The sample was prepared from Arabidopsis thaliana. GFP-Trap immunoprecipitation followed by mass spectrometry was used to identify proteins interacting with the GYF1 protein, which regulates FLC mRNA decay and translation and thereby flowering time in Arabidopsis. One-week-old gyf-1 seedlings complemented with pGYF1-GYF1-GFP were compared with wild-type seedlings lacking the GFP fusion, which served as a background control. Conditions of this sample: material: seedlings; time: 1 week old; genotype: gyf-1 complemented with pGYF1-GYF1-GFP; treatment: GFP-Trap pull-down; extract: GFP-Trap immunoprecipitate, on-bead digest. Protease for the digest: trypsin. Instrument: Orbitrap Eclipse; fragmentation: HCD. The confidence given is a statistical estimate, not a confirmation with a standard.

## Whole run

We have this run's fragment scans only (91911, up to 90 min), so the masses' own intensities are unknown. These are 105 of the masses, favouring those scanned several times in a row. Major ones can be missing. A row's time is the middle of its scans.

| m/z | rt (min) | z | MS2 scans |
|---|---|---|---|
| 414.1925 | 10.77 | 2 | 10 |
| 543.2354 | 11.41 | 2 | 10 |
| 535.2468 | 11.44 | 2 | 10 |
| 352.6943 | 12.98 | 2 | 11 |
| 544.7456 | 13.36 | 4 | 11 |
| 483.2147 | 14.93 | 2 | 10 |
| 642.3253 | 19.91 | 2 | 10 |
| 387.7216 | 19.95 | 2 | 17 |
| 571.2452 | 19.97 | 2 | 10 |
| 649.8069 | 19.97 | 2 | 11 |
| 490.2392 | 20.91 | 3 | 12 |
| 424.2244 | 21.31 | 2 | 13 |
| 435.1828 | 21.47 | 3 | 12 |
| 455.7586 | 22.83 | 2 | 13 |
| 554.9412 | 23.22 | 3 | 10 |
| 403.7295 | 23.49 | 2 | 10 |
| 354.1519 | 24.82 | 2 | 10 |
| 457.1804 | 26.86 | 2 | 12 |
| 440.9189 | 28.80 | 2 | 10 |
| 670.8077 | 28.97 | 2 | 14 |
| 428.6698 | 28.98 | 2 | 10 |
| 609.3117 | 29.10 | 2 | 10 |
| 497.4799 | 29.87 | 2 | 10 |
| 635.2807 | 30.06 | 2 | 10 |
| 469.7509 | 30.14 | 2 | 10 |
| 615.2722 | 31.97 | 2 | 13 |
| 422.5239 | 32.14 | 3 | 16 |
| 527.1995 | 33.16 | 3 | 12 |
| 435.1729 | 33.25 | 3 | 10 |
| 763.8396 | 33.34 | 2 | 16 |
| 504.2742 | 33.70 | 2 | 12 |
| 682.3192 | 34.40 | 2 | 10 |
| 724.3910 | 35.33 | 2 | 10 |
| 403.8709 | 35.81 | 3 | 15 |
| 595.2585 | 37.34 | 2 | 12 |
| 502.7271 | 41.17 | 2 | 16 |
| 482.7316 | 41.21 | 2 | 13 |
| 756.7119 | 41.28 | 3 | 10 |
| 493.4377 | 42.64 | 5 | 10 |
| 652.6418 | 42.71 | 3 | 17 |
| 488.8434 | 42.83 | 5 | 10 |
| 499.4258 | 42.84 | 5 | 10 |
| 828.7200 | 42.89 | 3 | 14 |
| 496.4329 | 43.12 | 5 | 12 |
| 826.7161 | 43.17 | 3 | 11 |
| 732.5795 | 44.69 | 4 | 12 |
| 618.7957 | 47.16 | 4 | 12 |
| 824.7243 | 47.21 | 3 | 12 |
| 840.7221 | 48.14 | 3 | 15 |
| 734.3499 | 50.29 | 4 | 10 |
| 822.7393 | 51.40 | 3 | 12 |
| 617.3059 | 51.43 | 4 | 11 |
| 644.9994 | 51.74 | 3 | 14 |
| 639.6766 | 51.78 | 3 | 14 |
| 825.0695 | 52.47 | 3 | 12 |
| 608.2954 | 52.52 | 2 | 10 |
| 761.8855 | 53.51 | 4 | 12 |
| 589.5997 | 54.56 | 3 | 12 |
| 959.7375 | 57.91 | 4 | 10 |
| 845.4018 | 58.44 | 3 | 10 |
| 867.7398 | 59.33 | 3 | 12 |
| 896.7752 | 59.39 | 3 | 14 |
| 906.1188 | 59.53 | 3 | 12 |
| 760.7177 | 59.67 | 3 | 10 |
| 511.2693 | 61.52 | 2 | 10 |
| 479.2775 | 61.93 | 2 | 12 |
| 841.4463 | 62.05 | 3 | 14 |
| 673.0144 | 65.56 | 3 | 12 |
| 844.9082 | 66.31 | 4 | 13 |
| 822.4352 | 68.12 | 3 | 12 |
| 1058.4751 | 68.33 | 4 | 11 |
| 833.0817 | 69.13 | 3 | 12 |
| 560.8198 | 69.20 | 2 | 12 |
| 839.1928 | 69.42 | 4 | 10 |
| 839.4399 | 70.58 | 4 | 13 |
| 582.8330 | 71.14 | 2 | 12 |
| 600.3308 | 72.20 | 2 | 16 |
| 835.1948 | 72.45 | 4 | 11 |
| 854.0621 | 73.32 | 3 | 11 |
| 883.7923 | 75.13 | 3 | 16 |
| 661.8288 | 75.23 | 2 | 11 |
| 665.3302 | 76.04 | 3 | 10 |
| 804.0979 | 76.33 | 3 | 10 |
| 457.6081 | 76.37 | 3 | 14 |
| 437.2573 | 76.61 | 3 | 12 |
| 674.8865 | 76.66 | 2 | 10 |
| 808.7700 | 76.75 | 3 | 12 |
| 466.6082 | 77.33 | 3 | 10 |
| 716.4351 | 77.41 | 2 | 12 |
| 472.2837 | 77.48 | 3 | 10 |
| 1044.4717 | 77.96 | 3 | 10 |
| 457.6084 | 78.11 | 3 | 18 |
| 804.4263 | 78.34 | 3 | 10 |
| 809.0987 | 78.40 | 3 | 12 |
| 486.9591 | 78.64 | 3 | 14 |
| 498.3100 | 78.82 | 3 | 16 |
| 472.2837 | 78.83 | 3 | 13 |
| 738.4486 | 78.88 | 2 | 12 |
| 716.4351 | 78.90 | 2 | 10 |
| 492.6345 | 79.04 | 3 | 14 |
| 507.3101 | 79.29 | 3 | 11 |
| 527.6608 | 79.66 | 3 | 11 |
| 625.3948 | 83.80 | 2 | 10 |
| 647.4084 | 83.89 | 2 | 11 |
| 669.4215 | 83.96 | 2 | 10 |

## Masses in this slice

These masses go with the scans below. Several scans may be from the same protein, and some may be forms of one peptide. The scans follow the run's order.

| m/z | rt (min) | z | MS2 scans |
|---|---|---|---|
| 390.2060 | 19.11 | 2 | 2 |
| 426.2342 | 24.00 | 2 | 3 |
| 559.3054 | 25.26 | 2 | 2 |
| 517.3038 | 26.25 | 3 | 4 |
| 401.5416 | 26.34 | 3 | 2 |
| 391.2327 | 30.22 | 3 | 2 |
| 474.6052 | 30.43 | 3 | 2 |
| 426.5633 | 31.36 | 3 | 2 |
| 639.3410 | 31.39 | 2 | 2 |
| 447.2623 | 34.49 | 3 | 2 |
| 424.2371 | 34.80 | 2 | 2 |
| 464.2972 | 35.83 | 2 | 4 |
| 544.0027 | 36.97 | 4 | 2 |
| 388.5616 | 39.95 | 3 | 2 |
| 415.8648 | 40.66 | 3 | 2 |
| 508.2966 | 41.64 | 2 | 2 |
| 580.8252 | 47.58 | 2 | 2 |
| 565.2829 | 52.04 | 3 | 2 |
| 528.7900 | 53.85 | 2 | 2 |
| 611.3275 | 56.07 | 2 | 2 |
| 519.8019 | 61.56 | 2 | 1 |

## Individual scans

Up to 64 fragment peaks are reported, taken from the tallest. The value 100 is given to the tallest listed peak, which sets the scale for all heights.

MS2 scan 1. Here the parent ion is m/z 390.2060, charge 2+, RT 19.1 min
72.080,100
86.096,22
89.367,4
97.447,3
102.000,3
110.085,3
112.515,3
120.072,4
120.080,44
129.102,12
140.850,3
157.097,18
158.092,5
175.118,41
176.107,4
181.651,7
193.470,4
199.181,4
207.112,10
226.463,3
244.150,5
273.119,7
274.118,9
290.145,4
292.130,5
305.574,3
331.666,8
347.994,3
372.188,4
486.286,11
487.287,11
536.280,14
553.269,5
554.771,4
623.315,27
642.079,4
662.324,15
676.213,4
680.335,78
What each peak is: {"y1": 175.118, "y2": 290.145, "y4": 536.280, "y5": 623.315, "y6": 680.335, "b2": 157.097, "y1-NH3": 158.092, "y2-NH3": 273.119, "y3-NH3": 372.188, "y6-H2O": 662.324, "y6-H2O(2+)": 331.666, "a2": 129.102, "GSF-H2O internal": 274.118, "GSF internal": 292.130, "Imm-V": 72.080, "Imm-F": 120.080}
Sequence: VGSFVDR
Posterior probability: 95%
From: Zeta-carotene desaturase, chloroplastic/chromoplastic (ZDS1, Q38893)

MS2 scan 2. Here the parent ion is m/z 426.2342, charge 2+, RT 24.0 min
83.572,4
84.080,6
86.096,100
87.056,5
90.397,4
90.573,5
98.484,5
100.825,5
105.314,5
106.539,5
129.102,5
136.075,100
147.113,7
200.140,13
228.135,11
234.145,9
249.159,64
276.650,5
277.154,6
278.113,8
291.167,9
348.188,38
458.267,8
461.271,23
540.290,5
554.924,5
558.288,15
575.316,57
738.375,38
What each peak is: {"y1": 147.113, "y2": 234.145, "y3": 291.167, "y4": 348.188, "y5": 461.271, "y6": 575.316, "y7": 738.375, "b2": 277.154, "y1-H2O": 129.102, "y6-NH3": 558.288, "a2": 249.159, "NL-CO internal": 200.140, "NL internal": 228.135, "YN internal": 278.113, "Imm-K-NH3": 84.080, "Imm-L/I": 86.096, "Imm-N": 87.056, "Imm-Y": 136.075}
Sequence: LYNLGGSK
Posterior probability: 99%
From: Keratin, type II cytoskeletal 5 (KRT5, P13647, Homo sapiens) (or a close relative), a common contaminant

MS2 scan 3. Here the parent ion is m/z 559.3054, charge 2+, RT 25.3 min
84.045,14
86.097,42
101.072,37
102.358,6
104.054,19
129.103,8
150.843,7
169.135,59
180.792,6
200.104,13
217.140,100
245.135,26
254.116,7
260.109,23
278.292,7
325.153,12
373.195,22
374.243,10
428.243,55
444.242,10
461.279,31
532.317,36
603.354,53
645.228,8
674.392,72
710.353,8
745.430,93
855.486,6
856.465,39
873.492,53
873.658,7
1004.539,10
What each peak is: {"y3": 374.243, "y4": 461.279, "y5": 532.317, "y6": 603.354, "y7": 674.392, "y8": 745.430, "y9": 873.492, "y10": 1004.539, "b2": 245.135, "b3": 373.195, "y1-H2O": 129.103, "y9-H2O": 855.486, "y9-NH3": 856.465, "y9-H2O(2+)": 428.243, "a2": 217.140, "QA internal": 200.104, "MQ internal": 260.109, "Imm-Q-NH3": 84.045, "Imm-L/I": 86.097, "Imm-Q": 101.072, "Imm-M": 104.054}
Sequence: IMQAAAASNLK
Posterior probability: 99%
From: Aldehyde dehydrogenase family 2 member C4 (ALDH2C4, Q56YU0)

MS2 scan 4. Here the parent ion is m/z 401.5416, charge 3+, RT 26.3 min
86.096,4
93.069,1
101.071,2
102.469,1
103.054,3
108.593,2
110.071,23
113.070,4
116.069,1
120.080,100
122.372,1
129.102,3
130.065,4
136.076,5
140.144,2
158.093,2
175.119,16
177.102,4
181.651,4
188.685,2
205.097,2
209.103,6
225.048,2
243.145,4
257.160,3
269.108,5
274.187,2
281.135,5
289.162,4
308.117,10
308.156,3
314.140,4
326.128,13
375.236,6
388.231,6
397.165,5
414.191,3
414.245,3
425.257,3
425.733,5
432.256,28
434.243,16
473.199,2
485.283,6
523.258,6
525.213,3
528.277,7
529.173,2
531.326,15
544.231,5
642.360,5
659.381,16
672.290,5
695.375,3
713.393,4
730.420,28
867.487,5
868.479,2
What each peak is: {"y1": 175.119, "y2": 274.187, "y3": 375.236, "y4": 432.256, "y5": 531.326, "y6": 659.381, "y7": 730.420, "y8": 867.487, "y8(2+)": 434.243, "y10(2+)": 528.277, "b2": 205.097, "b4": 473.199, "b5": 544.231, "b6": 672.290, "y1-NH3": 158.093, "y2-NH3": 257.160, "y4-H2O": 414.245, "y6-NH3": 642.360, "y7-NH3": 713.393, "y8-NH3(2+)": 425.733, "a2": 177.102, "HA internal": 209.103, "MH internal": 269.108, "GMH internal": 326.128, "GMHA internal": 397.165, "Imm-Q": 101.071, "Imm-H": 110.071, "Imm-F": 120.080}
Sequence: FGMHAQVGTVR
Posterior probability: 99%
From: Magnesium-chelatase subunit ChlI-1, chloroplastic (CHLI1, P16127) (or a close relative)

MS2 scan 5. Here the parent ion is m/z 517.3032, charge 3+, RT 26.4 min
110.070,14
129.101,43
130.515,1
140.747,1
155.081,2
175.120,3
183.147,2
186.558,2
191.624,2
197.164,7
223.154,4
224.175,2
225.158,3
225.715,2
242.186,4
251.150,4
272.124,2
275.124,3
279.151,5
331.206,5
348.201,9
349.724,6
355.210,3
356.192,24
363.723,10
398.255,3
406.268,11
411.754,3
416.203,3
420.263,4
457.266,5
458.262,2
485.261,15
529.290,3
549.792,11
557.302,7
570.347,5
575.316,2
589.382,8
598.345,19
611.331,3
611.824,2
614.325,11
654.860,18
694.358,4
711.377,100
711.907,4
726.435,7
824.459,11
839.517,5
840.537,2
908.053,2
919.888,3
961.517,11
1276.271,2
What each peak is: {"y1": 175.120, "y3": 331.206, "y5": 557.302, "y5(2+)": 279.151, "y6": 614.325, "y7": 711.377, "y7(2+)": 356.192, "y8": 824.459, "y9": 961.517, "y10(2+)": 549.792, "y12(2+)": 654.860, "b2": 242.186, "b5": 589.382, "b6": 726.435, "b6(2+)": 363.723, "b7": 839.517, "b7(2+)": 420.263, "b2-H2O": 224.175, "b2-NH3": 225.158, "b6-NH3(2+)": 355.210, "b7-NH3(2+)": 411.754, "PG internal": 155.081, "IH-CO internal": 223.154, "IH internal": 251.150, "HH internal": 275.124, "PIH internal": 348.201, "PIHH internal": 485.261, "PIHHI internal": 598.345, "Imm-H": 110.070}
Sequence: KLPIHHIPGPEGVR
Posterior probability: 99%
From: GDP-mannose 3,5-epimerase (At5g28840, Q93VR3)

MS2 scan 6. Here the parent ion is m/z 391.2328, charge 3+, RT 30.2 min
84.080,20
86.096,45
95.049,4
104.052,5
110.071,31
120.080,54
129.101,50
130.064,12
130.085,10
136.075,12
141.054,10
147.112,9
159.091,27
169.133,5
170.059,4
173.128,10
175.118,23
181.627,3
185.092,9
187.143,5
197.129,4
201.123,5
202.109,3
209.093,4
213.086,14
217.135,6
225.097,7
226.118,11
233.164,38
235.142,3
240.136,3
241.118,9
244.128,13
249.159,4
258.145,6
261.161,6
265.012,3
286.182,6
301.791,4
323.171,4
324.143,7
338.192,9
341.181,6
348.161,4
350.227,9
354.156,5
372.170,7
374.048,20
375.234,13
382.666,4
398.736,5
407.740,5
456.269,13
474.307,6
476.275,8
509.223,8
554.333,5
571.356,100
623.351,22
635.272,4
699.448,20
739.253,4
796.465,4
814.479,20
What each peak is: {"y1": 175.118, "y3": 375.234, "y4": 474.307, "y5": 571.356, "y5(2+)": 286.182, "y6": 699.448, "y6(2+)": 350.227, "y7": 814.479, "y7(2+)": 407.740, "y8(2+)": 456.269, "b2": 261.161, "y5-NH3": 554.333, "y7-H2O": 796.465, "y7-H2O(2+)": 398.736, "b6-NH3(2+)": 341.181, "a2": 233.164, "PV-CO internal": 169.133, "VT-CO internal": 173.128, "PD-CO internal": 185.092, "PV internal": 197.129, "VT internal": 201.123, "PD internal": 213.086, "DK internal": 244.128, "Imm-K-NH3": 84.080, "Imm-L/I": 86.096, "Imm-F": 120.080}
Sequence: IFPDKPVTVR
Posterior probability: 99%
From: Large ribosomal subunit protein uL16c (rpl16, P56793)

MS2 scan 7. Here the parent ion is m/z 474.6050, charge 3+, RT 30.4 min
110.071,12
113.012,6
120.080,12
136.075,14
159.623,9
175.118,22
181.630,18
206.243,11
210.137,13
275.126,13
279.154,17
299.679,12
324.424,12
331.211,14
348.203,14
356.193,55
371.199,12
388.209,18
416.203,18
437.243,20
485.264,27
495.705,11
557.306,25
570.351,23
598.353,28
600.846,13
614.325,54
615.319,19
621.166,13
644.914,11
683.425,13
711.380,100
Relative to scan 5, the neutral mass is about 128.09 Da lighter. The peaks in common include scan 5's y1, y3, y5, y5(2+), y6, y7 and y7(2+). Moved by the same mass, divided by the ion's charge: that scan's b6 to 598.353 (b5 here), b6(2+) to 299.679 (b5(2+) here).
What each peak is: {"y1": 175.118, "y3": 331.211, "y5": 557.306, "y5(2+)": 279.154, "y6": 614.325, "y7": 711.380, "y7(2+)": 356.193, "b5": 598.353, "b5(2+)": 299.679, "a5": 570.351, "HH internal": 275.126, "PIH internal": 348.203, "IHH internal": 388.209, "PIHH internal": 485.264, "Imm-H": 110.071}
Sequence: LPIHHIPGPEGVR
Posterior probability: 99%
From: GDP-mannose 3,5-epimerase (At5g28840, Q93VR3)

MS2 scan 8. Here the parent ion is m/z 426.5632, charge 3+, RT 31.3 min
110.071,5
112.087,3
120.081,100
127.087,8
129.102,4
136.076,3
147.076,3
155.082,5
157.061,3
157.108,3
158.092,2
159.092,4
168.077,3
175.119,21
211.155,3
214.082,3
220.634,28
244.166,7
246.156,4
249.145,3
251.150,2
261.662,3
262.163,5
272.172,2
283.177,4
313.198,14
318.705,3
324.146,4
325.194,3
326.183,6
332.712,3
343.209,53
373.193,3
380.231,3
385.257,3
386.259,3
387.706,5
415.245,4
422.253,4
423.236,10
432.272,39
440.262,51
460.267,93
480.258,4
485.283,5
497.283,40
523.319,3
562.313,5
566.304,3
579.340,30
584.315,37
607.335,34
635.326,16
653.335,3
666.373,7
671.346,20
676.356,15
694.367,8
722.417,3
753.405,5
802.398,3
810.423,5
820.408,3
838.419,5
What each peak is: {"y1": 175.119, "y2": 246.156, "y3": 343.209, "y4": 440.262, "y4(2+)": 220.634, "y5": 497.283, "y5(2+)": 249.145, "y6": 584.315, "y7": 671.346, "b3": 313.198, "b4": 460.267, "b5": 607.335, "b6": 694.367, "b8": 838.419, "y1-H2O": 157.108, "y1-NH3": 158.092, "y3-NH3": 326.183, "y4-H2O": 422.253, "y4-NH3": 423.236, "y5-NH3": 480.258, "y6-H2O": 566.304, "y7-H2O": 653.335, "b2-NH3(2+)": 120.081, "b6-H2O": 676.356, "b8-H2O": 820.408, "a4": 432.272, "a5": 579.340, "a6": 666.373, "a8": 810.423, "GP-CO internal": 127.087, "GP internal": 155.082, "Imm-R-NH3": 112.087}
Sequence: RVGFFSSGPPAR
Posterior probability: 99%
From: Aminomethyltransferase, mitochondrial (GDCST, O65396)

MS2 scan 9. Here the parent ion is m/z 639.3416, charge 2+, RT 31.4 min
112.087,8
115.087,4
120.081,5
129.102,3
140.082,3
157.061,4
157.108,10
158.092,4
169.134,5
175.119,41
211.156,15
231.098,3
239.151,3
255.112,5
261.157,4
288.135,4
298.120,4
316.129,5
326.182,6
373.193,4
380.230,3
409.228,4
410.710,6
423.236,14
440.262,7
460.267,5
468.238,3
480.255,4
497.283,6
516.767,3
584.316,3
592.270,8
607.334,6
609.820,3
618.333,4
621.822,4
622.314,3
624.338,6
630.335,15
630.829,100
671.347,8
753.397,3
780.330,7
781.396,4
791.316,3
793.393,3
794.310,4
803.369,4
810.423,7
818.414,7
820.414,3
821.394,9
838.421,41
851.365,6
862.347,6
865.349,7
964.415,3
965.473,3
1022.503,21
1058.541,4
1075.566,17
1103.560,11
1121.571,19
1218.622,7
The same neutral mass as scan 8, at another charge and at about the same time. Shared peaks include that scan's b4, b5, b8, y1, y4, y5, y6 and y7.
What each peak is: {"y1": 175.119, "y4": 440.262, "y5": 497.283, "y6": 584.316, "y7": 671.347, "y8": 818.414, "y10": 1022.503, "y11": 1121.571, "b4": 460.267, "b5": 607.334, "b7": 781.396, "b8": 838.421, "b9(2+)": 468.238, "b10(2+)": 516.767, "b11": 1103.560, "y1-H2O": 157.108, "y1-NH3": 158.092, "y3-NH3": 326.182, "y4-NH3": 423.236, "y5-NH3": 480.255, "b2-NH3": 239.151, "b8-H2O": 820.414, "b8-NH3": 821.394, "b8-H2O(2+)": 410.710, "a8": 810.423, "a11": 1075.566, "parent-H2O(2+)": 630.335, "parent-NH3(2+)": 630.829, "Imm-R-NH3": 112.087, "Imm-F": 120.081}
Sequence: RVGFFSSGPPAR
Posterior probability: 99%
From: Aminomethyltransferase, mitochondrial (GDCST, O65396)

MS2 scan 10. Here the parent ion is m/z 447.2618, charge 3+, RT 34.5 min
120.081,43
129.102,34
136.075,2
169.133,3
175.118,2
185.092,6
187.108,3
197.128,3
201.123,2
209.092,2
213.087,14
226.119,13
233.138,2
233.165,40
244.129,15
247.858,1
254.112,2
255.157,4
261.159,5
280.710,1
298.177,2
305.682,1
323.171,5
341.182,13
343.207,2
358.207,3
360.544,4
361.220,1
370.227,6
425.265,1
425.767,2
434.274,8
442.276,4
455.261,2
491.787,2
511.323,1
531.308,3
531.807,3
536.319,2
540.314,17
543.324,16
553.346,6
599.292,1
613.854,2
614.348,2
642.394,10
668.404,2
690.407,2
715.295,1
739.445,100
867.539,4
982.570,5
Relative to scan 6, the neutral mass is about 168.09 Da heavier. Recurring here: scan 6's b2. Shifted by that mass, divided by the ion's charge: that scan's y1 to 343.207 (y3 here), y3 to 543.324 (y5 here), y4 to 642.394 (y6 here), y5 to 739.445 (y7 here), y5(2+) to 370.227 (y7(2+) here).
What each peak is: {"y2": 187.108, "y3": 343.207, "y4": 442.276, "y5": 543.324, "y6": 642.394, "y7": 739.445, "y7(2+)": 370.227, "y8": 867.539, "y8(2+)": 434.274, "y9": 982.570, "y9(2+)": 491.787, "y10(2+)": 540.314, "y10(3+)": 360.544, "b2": 261.159, "y7-H2O(2+)": 361.220, "y8-H2O(2+)": 425.265, "y10-H2O(2+)": 531.308, "b6-NH3(2+)": 341.182, "a2": 233.165, "PV-CO internal": 169.133, "PD-CO internal": 185.092, "PV internal": 197.128, "VT internal": 201.123, "PD internal": 213.087, "DK internal": 244.129, "PVT internal": 298.177, "PVTVR internal": 553.346, "Imm-F": 120.081, "y10-H2O(2+) iso1": 531.807}
Sequence: IFPDKPVTVRPA
Posterior probability: 99%
From: Large ribosomal subunit protein uL16c (rpl16, P56793)

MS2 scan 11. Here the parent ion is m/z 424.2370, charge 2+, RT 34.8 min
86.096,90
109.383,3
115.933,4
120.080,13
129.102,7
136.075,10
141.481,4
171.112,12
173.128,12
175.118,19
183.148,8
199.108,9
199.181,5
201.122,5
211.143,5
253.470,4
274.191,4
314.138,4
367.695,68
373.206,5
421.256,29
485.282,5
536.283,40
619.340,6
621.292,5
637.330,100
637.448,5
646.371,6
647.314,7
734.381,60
What each peak is: {"y1": 175.118, "y2": 274.191, "y3": 421.256, "y4": 536.283, "y5": 637.330, "y6": 734.381, "y6(2+)": 367.695, "b2": 211.143, "a2": 183.148, "PT-CO internal": 171.112, "PT internal": 199.108, "Imm-L/I": 86.096, "Imm-F": 120.080}
Sequence: IPTDFVR
Posterior probability: 99%
From: Uncharacterized protein (AN1_LOCUS6532, A0A654EU67)

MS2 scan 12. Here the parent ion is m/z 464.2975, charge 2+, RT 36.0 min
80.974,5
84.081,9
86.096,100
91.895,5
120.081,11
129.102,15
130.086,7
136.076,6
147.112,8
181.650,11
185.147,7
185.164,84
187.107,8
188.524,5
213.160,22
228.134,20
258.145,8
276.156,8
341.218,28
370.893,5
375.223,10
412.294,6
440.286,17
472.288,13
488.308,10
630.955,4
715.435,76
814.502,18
What each peak is: {"y1": 147.112, "y2": 276.156, "y3": 375.223, "y4": 488.308, "y7": 715.435, "y8": 814.502, "b2": 213.160, "b4": 341.218, "b5": 440.286, "y1-H2O": 129.102, "y1-NH3": 130.086, "y2-H2O": 258.145, "a2": 185.164, "a5": 412.294, "VGA internal": 228.134, "Imm-K-NH3": 84.081, "Imm-L/I": 86.096}
Sequence: IVGAVLVEK
Posterior probability: 99%
From: Cytidine deaminase 1 (CDA1, O65896)

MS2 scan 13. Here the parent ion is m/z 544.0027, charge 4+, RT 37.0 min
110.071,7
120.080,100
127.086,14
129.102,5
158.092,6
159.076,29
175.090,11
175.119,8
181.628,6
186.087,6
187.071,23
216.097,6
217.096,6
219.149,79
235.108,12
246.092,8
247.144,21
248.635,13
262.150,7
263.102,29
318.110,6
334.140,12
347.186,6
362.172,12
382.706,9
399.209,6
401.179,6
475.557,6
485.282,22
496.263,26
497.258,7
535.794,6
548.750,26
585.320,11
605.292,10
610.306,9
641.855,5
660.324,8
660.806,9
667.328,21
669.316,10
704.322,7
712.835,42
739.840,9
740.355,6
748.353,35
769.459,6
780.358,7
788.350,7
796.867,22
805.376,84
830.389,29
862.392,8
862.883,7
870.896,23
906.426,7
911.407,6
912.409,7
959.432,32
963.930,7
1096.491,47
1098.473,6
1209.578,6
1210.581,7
What each peak is: {"y1": 175.119, "y2": 262.150, "y3": 399.209, "y4": 496.263, "y4(2+)": 248.635, "y5": 610.306, "y6": 667.328, "y7": 830.389, "y8": 959.432, "y9": 1096.491, "y9(2+)": 548.750, "y10": 1209.578, "y10(2+)": 605.292, "y11(2+)": 669.316, "y12(2+)": 712.835, "y12(3+)": 475.557, "y13(2+)": 748.353, "y14(2+)": 805.376, "y15(2+)": 870.896, "y17(2+)": 963.930, "b2": 247.144, "b3": 362.172, "y1-NH3": 158.092, "y11-NH3(2+)": 660.806, "y12-NH3(2+)": 704.322, "y13-NH3(2+)": 739.840, "y14-NH3(2+)": 796.867, "a2": 219.149, "AS internal": 159.076, "NA internal": 186.087, "DA internal": 187.071, "SQ internal": 216.097, "FD-CO internal": 235.108, "MN internal": 246.092, "FD internal": 263.102, "DAM internal": 318.110, "FDA internal": 334.140, "NASQ internal": 401.179, "Imm-H": 110.071, "Imm-F": 120.080, "y10 iso1": 1210.581}
Sequence: VFDAMNASQIHEYGNPHSR
Posterior probability: 99%
From: Cysteine desulfurase, mitochondrial (NIFS1, O49543)

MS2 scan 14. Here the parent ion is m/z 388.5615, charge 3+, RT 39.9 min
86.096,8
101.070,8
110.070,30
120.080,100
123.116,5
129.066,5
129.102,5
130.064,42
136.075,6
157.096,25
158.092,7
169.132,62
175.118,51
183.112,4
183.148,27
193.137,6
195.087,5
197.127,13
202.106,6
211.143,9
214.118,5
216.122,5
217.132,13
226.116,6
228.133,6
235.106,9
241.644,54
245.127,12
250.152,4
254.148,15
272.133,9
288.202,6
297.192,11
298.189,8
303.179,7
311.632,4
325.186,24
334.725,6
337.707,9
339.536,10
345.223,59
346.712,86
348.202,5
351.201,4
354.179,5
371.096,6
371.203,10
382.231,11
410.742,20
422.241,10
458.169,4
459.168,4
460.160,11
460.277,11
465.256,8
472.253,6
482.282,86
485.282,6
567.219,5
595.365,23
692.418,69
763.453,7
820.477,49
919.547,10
What each peak is: {"y1": 175.118, "y2": 288.202, "y3": 345.223, "y4": 482.282, "y4(2+)": 241.644, "y5": 595.365, "y5(2+)": 298.189, "y6": 692.418, "y6(2+)": 346.712, "y7": 763.453, "y7(2+)": 382.231, "y8": 820.477, "y8(2+)": 410.742, "y9": 919.547, "y9(2+)": 460.277, "y10(3+)": 339.536, "b2": 245.127, "b5": 472.253, "y1-NH3": 158.092, "y4-NH3": 465.256, "a2": 217.132, "GA-CO internal": 101.070, "GA internal": 129.066, "VG-CO internal": 129.102, "VG internal": 157.096, "PV-CO internal": 169.132, "PI-CO internal": 183.148, "HG internal": 195.087, "PV internal": 197.127, "PI internal": 211.143, "GAP internal": 226.116, "VGA internal": 228.133, "PVG internal": 254.148, "PVGA internal": 325.186, "PIH internal": 348.202, "PVGAP internal": 422.241, "Imm-L/I": 86.096, "Imm-H": 110.070, "Imm-F": 120.080}
Sequence: FPVGAPIHGIR
Posterior probability: 99%
From: Zeta-carotene desaturase, chloroplastic/chromoplastic (ZDS1, Q38893)

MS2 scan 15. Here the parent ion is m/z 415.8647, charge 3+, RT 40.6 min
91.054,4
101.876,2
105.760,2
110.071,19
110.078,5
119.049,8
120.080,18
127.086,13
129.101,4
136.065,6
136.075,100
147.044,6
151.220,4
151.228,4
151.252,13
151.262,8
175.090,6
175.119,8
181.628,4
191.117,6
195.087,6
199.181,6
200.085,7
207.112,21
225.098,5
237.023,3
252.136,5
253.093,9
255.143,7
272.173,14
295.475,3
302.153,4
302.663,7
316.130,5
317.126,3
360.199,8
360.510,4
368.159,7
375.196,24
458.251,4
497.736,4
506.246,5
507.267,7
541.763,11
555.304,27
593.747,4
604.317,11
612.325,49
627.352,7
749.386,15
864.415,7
What each peak is: {"y1": 175.119, "y2": 272.173, "y3": 458.251, "y4": 555.304, "y5": 612.325, "y6": 749.386, "y6(2+)": 375.196, "y7": 864.415, "y8(2+)": 506.246, "y9(2+)": 541.763, "y2-NH3": 255.143, "y8-NH3(2+)": 497.736, "a2": 207.112, "HG internal": 195.087, "DH-CO internal": 225.098, "DH internal": 253.093, "Imm-H": 110.071, "Imm-F": 120.080, "Imm-Y": 136.075}
Sequence: YAFDHGPWPR
Posterior probability: 99%
From: Aldehyde dehydrogenase family 2 member C4 (ALDH2C4, Q56YU0)

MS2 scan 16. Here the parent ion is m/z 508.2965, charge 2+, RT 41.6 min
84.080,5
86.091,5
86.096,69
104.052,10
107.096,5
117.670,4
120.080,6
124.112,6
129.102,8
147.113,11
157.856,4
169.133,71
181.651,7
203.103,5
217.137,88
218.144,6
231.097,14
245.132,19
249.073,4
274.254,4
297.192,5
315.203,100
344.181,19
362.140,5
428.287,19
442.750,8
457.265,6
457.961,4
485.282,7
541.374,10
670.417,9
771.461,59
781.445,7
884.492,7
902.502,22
What each peak is: {"y1": 147.113, "y3": 315.203, "y4": 428.287, "y5": 541.374, "y6": 670.417, "y7": 771.461, "y8": 902.502, "b2": 245.132, "y1-H2O": 129.102, "y3-H2O": 297.192, "y8-H2O": 884.492, "y8-H2O(2+)": 442.750, "a2": 217.137, "TE-CO internal": 203.103, "TE internal": 231.097, "TEI internal": 344.181, "MTE internal": 362.140, "TEIL internal": 457.265, "Imm-K-NH3": 84.080, "Imm-L/I": 86.096, "Imm-M": 104.052}
Sequence: IMTEILPAK
Posterior probability: 99%
From: Peptide methionine sulfoxide reductase A3 (MSRA3, Q9LY14)

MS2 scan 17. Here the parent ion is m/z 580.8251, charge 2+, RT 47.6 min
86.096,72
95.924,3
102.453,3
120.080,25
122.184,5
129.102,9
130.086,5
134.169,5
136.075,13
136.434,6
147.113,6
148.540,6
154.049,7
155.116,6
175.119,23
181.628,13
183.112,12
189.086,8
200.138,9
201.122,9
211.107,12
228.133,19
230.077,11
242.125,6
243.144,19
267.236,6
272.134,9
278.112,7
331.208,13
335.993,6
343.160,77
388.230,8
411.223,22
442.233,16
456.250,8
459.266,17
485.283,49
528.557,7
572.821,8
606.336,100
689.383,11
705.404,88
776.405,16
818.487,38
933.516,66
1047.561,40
What each peak is: {"y1": 175.119, "y3": 331.208, "y4": 459.266, "y5": 606.336, "y6": 705.404, "y7": 818.487, "y8": 933.516, "y9": 1047.561, "b2": 228.133, "b3": 343.160, "b2-NH3": 211.107, "a2": 200.138, "ND internal": 230.077, "Imm-L/I": 86.096, "Imm-F": 120.080}
Sequence: INDLVFQGVR
Posterior probability: 99%
From: Molybdenum cofactor sulfurase family protein (T19K24.17, O48588)

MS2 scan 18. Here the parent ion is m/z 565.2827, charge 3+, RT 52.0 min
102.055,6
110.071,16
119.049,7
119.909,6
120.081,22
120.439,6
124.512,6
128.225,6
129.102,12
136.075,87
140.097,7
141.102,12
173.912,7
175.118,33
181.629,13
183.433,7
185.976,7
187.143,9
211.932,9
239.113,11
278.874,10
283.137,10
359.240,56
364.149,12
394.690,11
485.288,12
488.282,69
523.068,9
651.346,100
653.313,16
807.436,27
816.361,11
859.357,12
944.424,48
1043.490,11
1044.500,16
What each peak is: {"y1": 175.118, "y3": 359.240, "y4": 488.282, "y5": 651.346, "y7": 807.436, "b5": 653.313, "b6": 816.361, "b8": 944.424, "b9": 1043.490, "TH internal": 239.113, "YEA internal": 364.149, "Imm-E": 102.055, "Imm-H": 110.071, "Imm-Y": 136.075}
Sequence: LWTHDYAGVYEAIR
Posterior probability: 99%
From: COP9 signalosome complex subunit 8 (CSN8, P43255)

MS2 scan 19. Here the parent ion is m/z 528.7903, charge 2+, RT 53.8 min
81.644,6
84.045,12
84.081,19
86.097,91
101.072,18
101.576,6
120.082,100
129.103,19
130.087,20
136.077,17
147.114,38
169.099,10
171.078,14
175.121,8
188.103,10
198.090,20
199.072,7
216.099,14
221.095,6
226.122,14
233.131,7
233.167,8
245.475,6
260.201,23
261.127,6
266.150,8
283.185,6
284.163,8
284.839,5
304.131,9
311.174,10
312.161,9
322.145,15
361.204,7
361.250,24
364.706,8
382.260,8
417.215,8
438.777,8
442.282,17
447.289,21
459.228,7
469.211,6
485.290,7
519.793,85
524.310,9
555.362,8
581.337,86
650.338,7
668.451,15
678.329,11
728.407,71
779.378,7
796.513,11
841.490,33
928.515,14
What each peak is: {"y1": 147.114, "y2": 260.201, "y3": 361.250, "y4": 524.310, "y5": 581.337, "y6": 728.407, "y6(2+)": 364.706, "y7": 841.490, "y8": 928.515, "b2": 216.099, "y1-H2O": 129.103, "y1-NH3": 130.087, "b2-H2O": 198.090, "b2-NH3": 199.072, "b3-H2O": 311.174, "b3-NH3": 312.161, "b4-NH3": 459.228, "b6-H2O": 678.329, "b7-H2O": 779.378, "a1": 101.072, "a2": 188.103, "parent-H2O(2+)": 519.793, "GY internal": 221.095, "GYT-H2O internal": 304.131, "GYT internal": 322.145, "FGYT internal": 469.211, "Imm-Q-NH3": 84.045, "Imm-K-NH3": 84.081, "Imm-L/I": 86.097, "Imm-F": 120.082, "Imm-Y": 136.077}
Sequence: QSLFGYTLK
Posterior probability: 99%
From: Aldehyde dehydrogenase family 2 member C4 (ALDH2C4, Q56YU0)

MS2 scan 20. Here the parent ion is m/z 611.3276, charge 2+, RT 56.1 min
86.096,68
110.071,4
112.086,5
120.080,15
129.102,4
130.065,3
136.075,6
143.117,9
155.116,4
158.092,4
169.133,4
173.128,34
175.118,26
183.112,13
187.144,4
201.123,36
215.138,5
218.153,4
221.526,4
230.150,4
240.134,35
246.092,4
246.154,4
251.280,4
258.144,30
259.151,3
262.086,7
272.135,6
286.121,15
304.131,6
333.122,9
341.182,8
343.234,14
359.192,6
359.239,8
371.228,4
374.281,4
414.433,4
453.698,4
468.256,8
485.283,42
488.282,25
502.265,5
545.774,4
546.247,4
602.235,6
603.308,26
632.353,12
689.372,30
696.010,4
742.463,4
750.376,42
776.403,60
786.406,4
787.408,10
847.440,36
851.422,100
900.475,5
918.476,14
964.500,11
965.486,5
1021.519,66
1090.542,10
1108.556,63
What each peak is: {"y1": 175.118, "y2": 246.154, "y3": 359.239, "y4": 488.282, "y5": 603.308, "y6": 750.376, "y7": 851.422, "y8": 964.500, "y9": 1021.519, "y10": 1108.556, "b2": 201.123, "b3": 258.144, "b4": 371.228, "y1-NH3": 158.092, "y9-H2O(2+)": 502.265, "y10-H2O": 1090.542, "y10-H2O(2+)": 545.774, "b2-H2O": 183.112, "b3-H2O": 240.134, "a2": 173.128, "a3": 230.150, "a4": 343.234, "LT-CO internal": 187.144, "LT internal": 215.138, "SGLT internal": 359.192, "Imm-L/I": 86.096, "Imm-R-NH3": 112.086, "Imm-F": 120.080}
Sequence: ISGLTFDELAR
Posterior probability: 99%
From: Ferredoxin-dependent glutamate synthase 1, chloroplastic/mitochondrial (GLU1, Q9ZNZ7)

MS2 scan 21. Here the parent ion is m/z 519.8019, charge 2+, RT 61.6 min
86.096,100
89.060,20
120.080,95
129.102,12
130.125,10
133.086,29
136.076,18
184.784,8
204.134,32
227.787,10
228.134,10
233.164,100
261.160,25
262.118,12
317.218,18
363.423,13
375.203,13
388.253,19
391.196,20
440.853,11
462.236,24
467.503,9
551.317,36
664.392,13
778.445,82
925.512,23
What each peak is: {"y2": 204.134, "y3": 317.218, "y4": 388.253, "y5": 551.317, "y7": 778.445, "y8": 925.512, "b2": 261.160, "b3": 375.203, "y1-H2O": 129.102, "a2": 233.164, "NL internal": 228.134, "FN internal": 262.118, "NLY internal": 391.196, "NLYA internal": 462.236, "Imm-L/I": 86.096, "Imm-F": 120.080, "Imm-Y": 136.076}
Sequence: LFNLYALGK
Posterior probability: 99%
From: hypothetical protein (AT9943_LOCUS3462, A0A7G2E2S3)

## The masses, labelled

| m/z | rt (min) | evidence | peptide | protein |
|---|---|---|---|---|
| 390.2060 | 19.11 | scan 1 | VGSFVDR | ZDS1 |
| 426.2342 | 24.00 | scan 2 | LYNLGGSK | KRT5 of Homo sapiens (or a close relative), a contaminant |
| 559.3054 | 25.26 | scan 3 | IMQAAAASNLK | ALDH2C4 |
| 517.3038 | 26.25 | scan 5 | KLPIHHIPGPEGVR | At5g28840 |
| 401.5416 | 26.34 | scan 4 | FGMHAQVGTVR | CHLI1 (or a close relative) |
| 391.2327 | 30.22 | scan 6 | IFPDKPVTVR | rpl16 |
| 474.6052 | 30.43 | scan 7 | LPIHHIPGPEGVR | At5g28840 |
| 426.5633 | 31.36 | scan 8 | RVGFFSSGPPAR | GDCST |
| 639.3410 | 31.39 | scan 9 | RVGFFSSGPPAR | GDCST |
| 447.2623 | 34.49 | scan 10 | IFPDKPVTVRPA | rpl16 |
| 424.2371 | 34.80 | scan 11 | IPTDFVR | Uncharacterized protein (A0A654EU67) |
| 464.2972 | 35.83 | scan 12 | IVGAVLVEK | CDA1 |
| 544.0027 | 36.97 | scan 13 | VFDAMNASQIHEYGNPHSR | NIFS1 |
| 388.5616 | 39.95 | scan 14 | FPVGAPIHGIR | ZDS1 |
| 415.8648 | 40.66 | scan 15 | YAFDHGPWPR | ALDH2C4 |
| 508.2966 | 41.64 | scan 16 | IMTEILPAK | MSRA3 |
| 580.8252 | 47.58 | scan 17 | INDLVFQGVR | T19K24.17 |
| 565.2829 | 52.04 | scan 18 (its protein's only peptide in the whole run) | LWTHDYAGVYEAIR | CSN8 (rests on one peptide) |
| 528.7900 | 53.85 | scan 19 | QSLFGYTLK | ALDH2C4 |
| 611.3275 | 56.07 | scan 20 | ISGLTFDELAR | GLU1 |
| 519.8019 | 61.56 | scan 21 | LFNLYALGK | hypothetical protein (A0A7G2E2S3) |

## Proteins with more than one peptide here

- Scans 1 and 14: 2 peptides of Zeta-carotene desaturase, chloroplastic/chromoplastic (ZDS1, Q38893). These scans cover residues 95-101 and 156-166 of its 558 residues.
- Scans 3, 15 and 19: 3 peptides of Aldehyde dehydrogenase family 2 member C4 (ALDH2C4, Q56YU0). These scans cover residues 68-77, 148-156 and 253-263 of its 501 residues.
- Scans 5 and 7: 2 peptides of GDP-mannose 3,5-epimerase (At5g28840, Q93VR3). These scans cover residues 291-304 of its 377 residues.
- Scans 6 and 10: 2 peptides of Large ribosomal subunit protein uL16c (rpl16, P56793). These scans cover residues 68-79 of its 135 residues.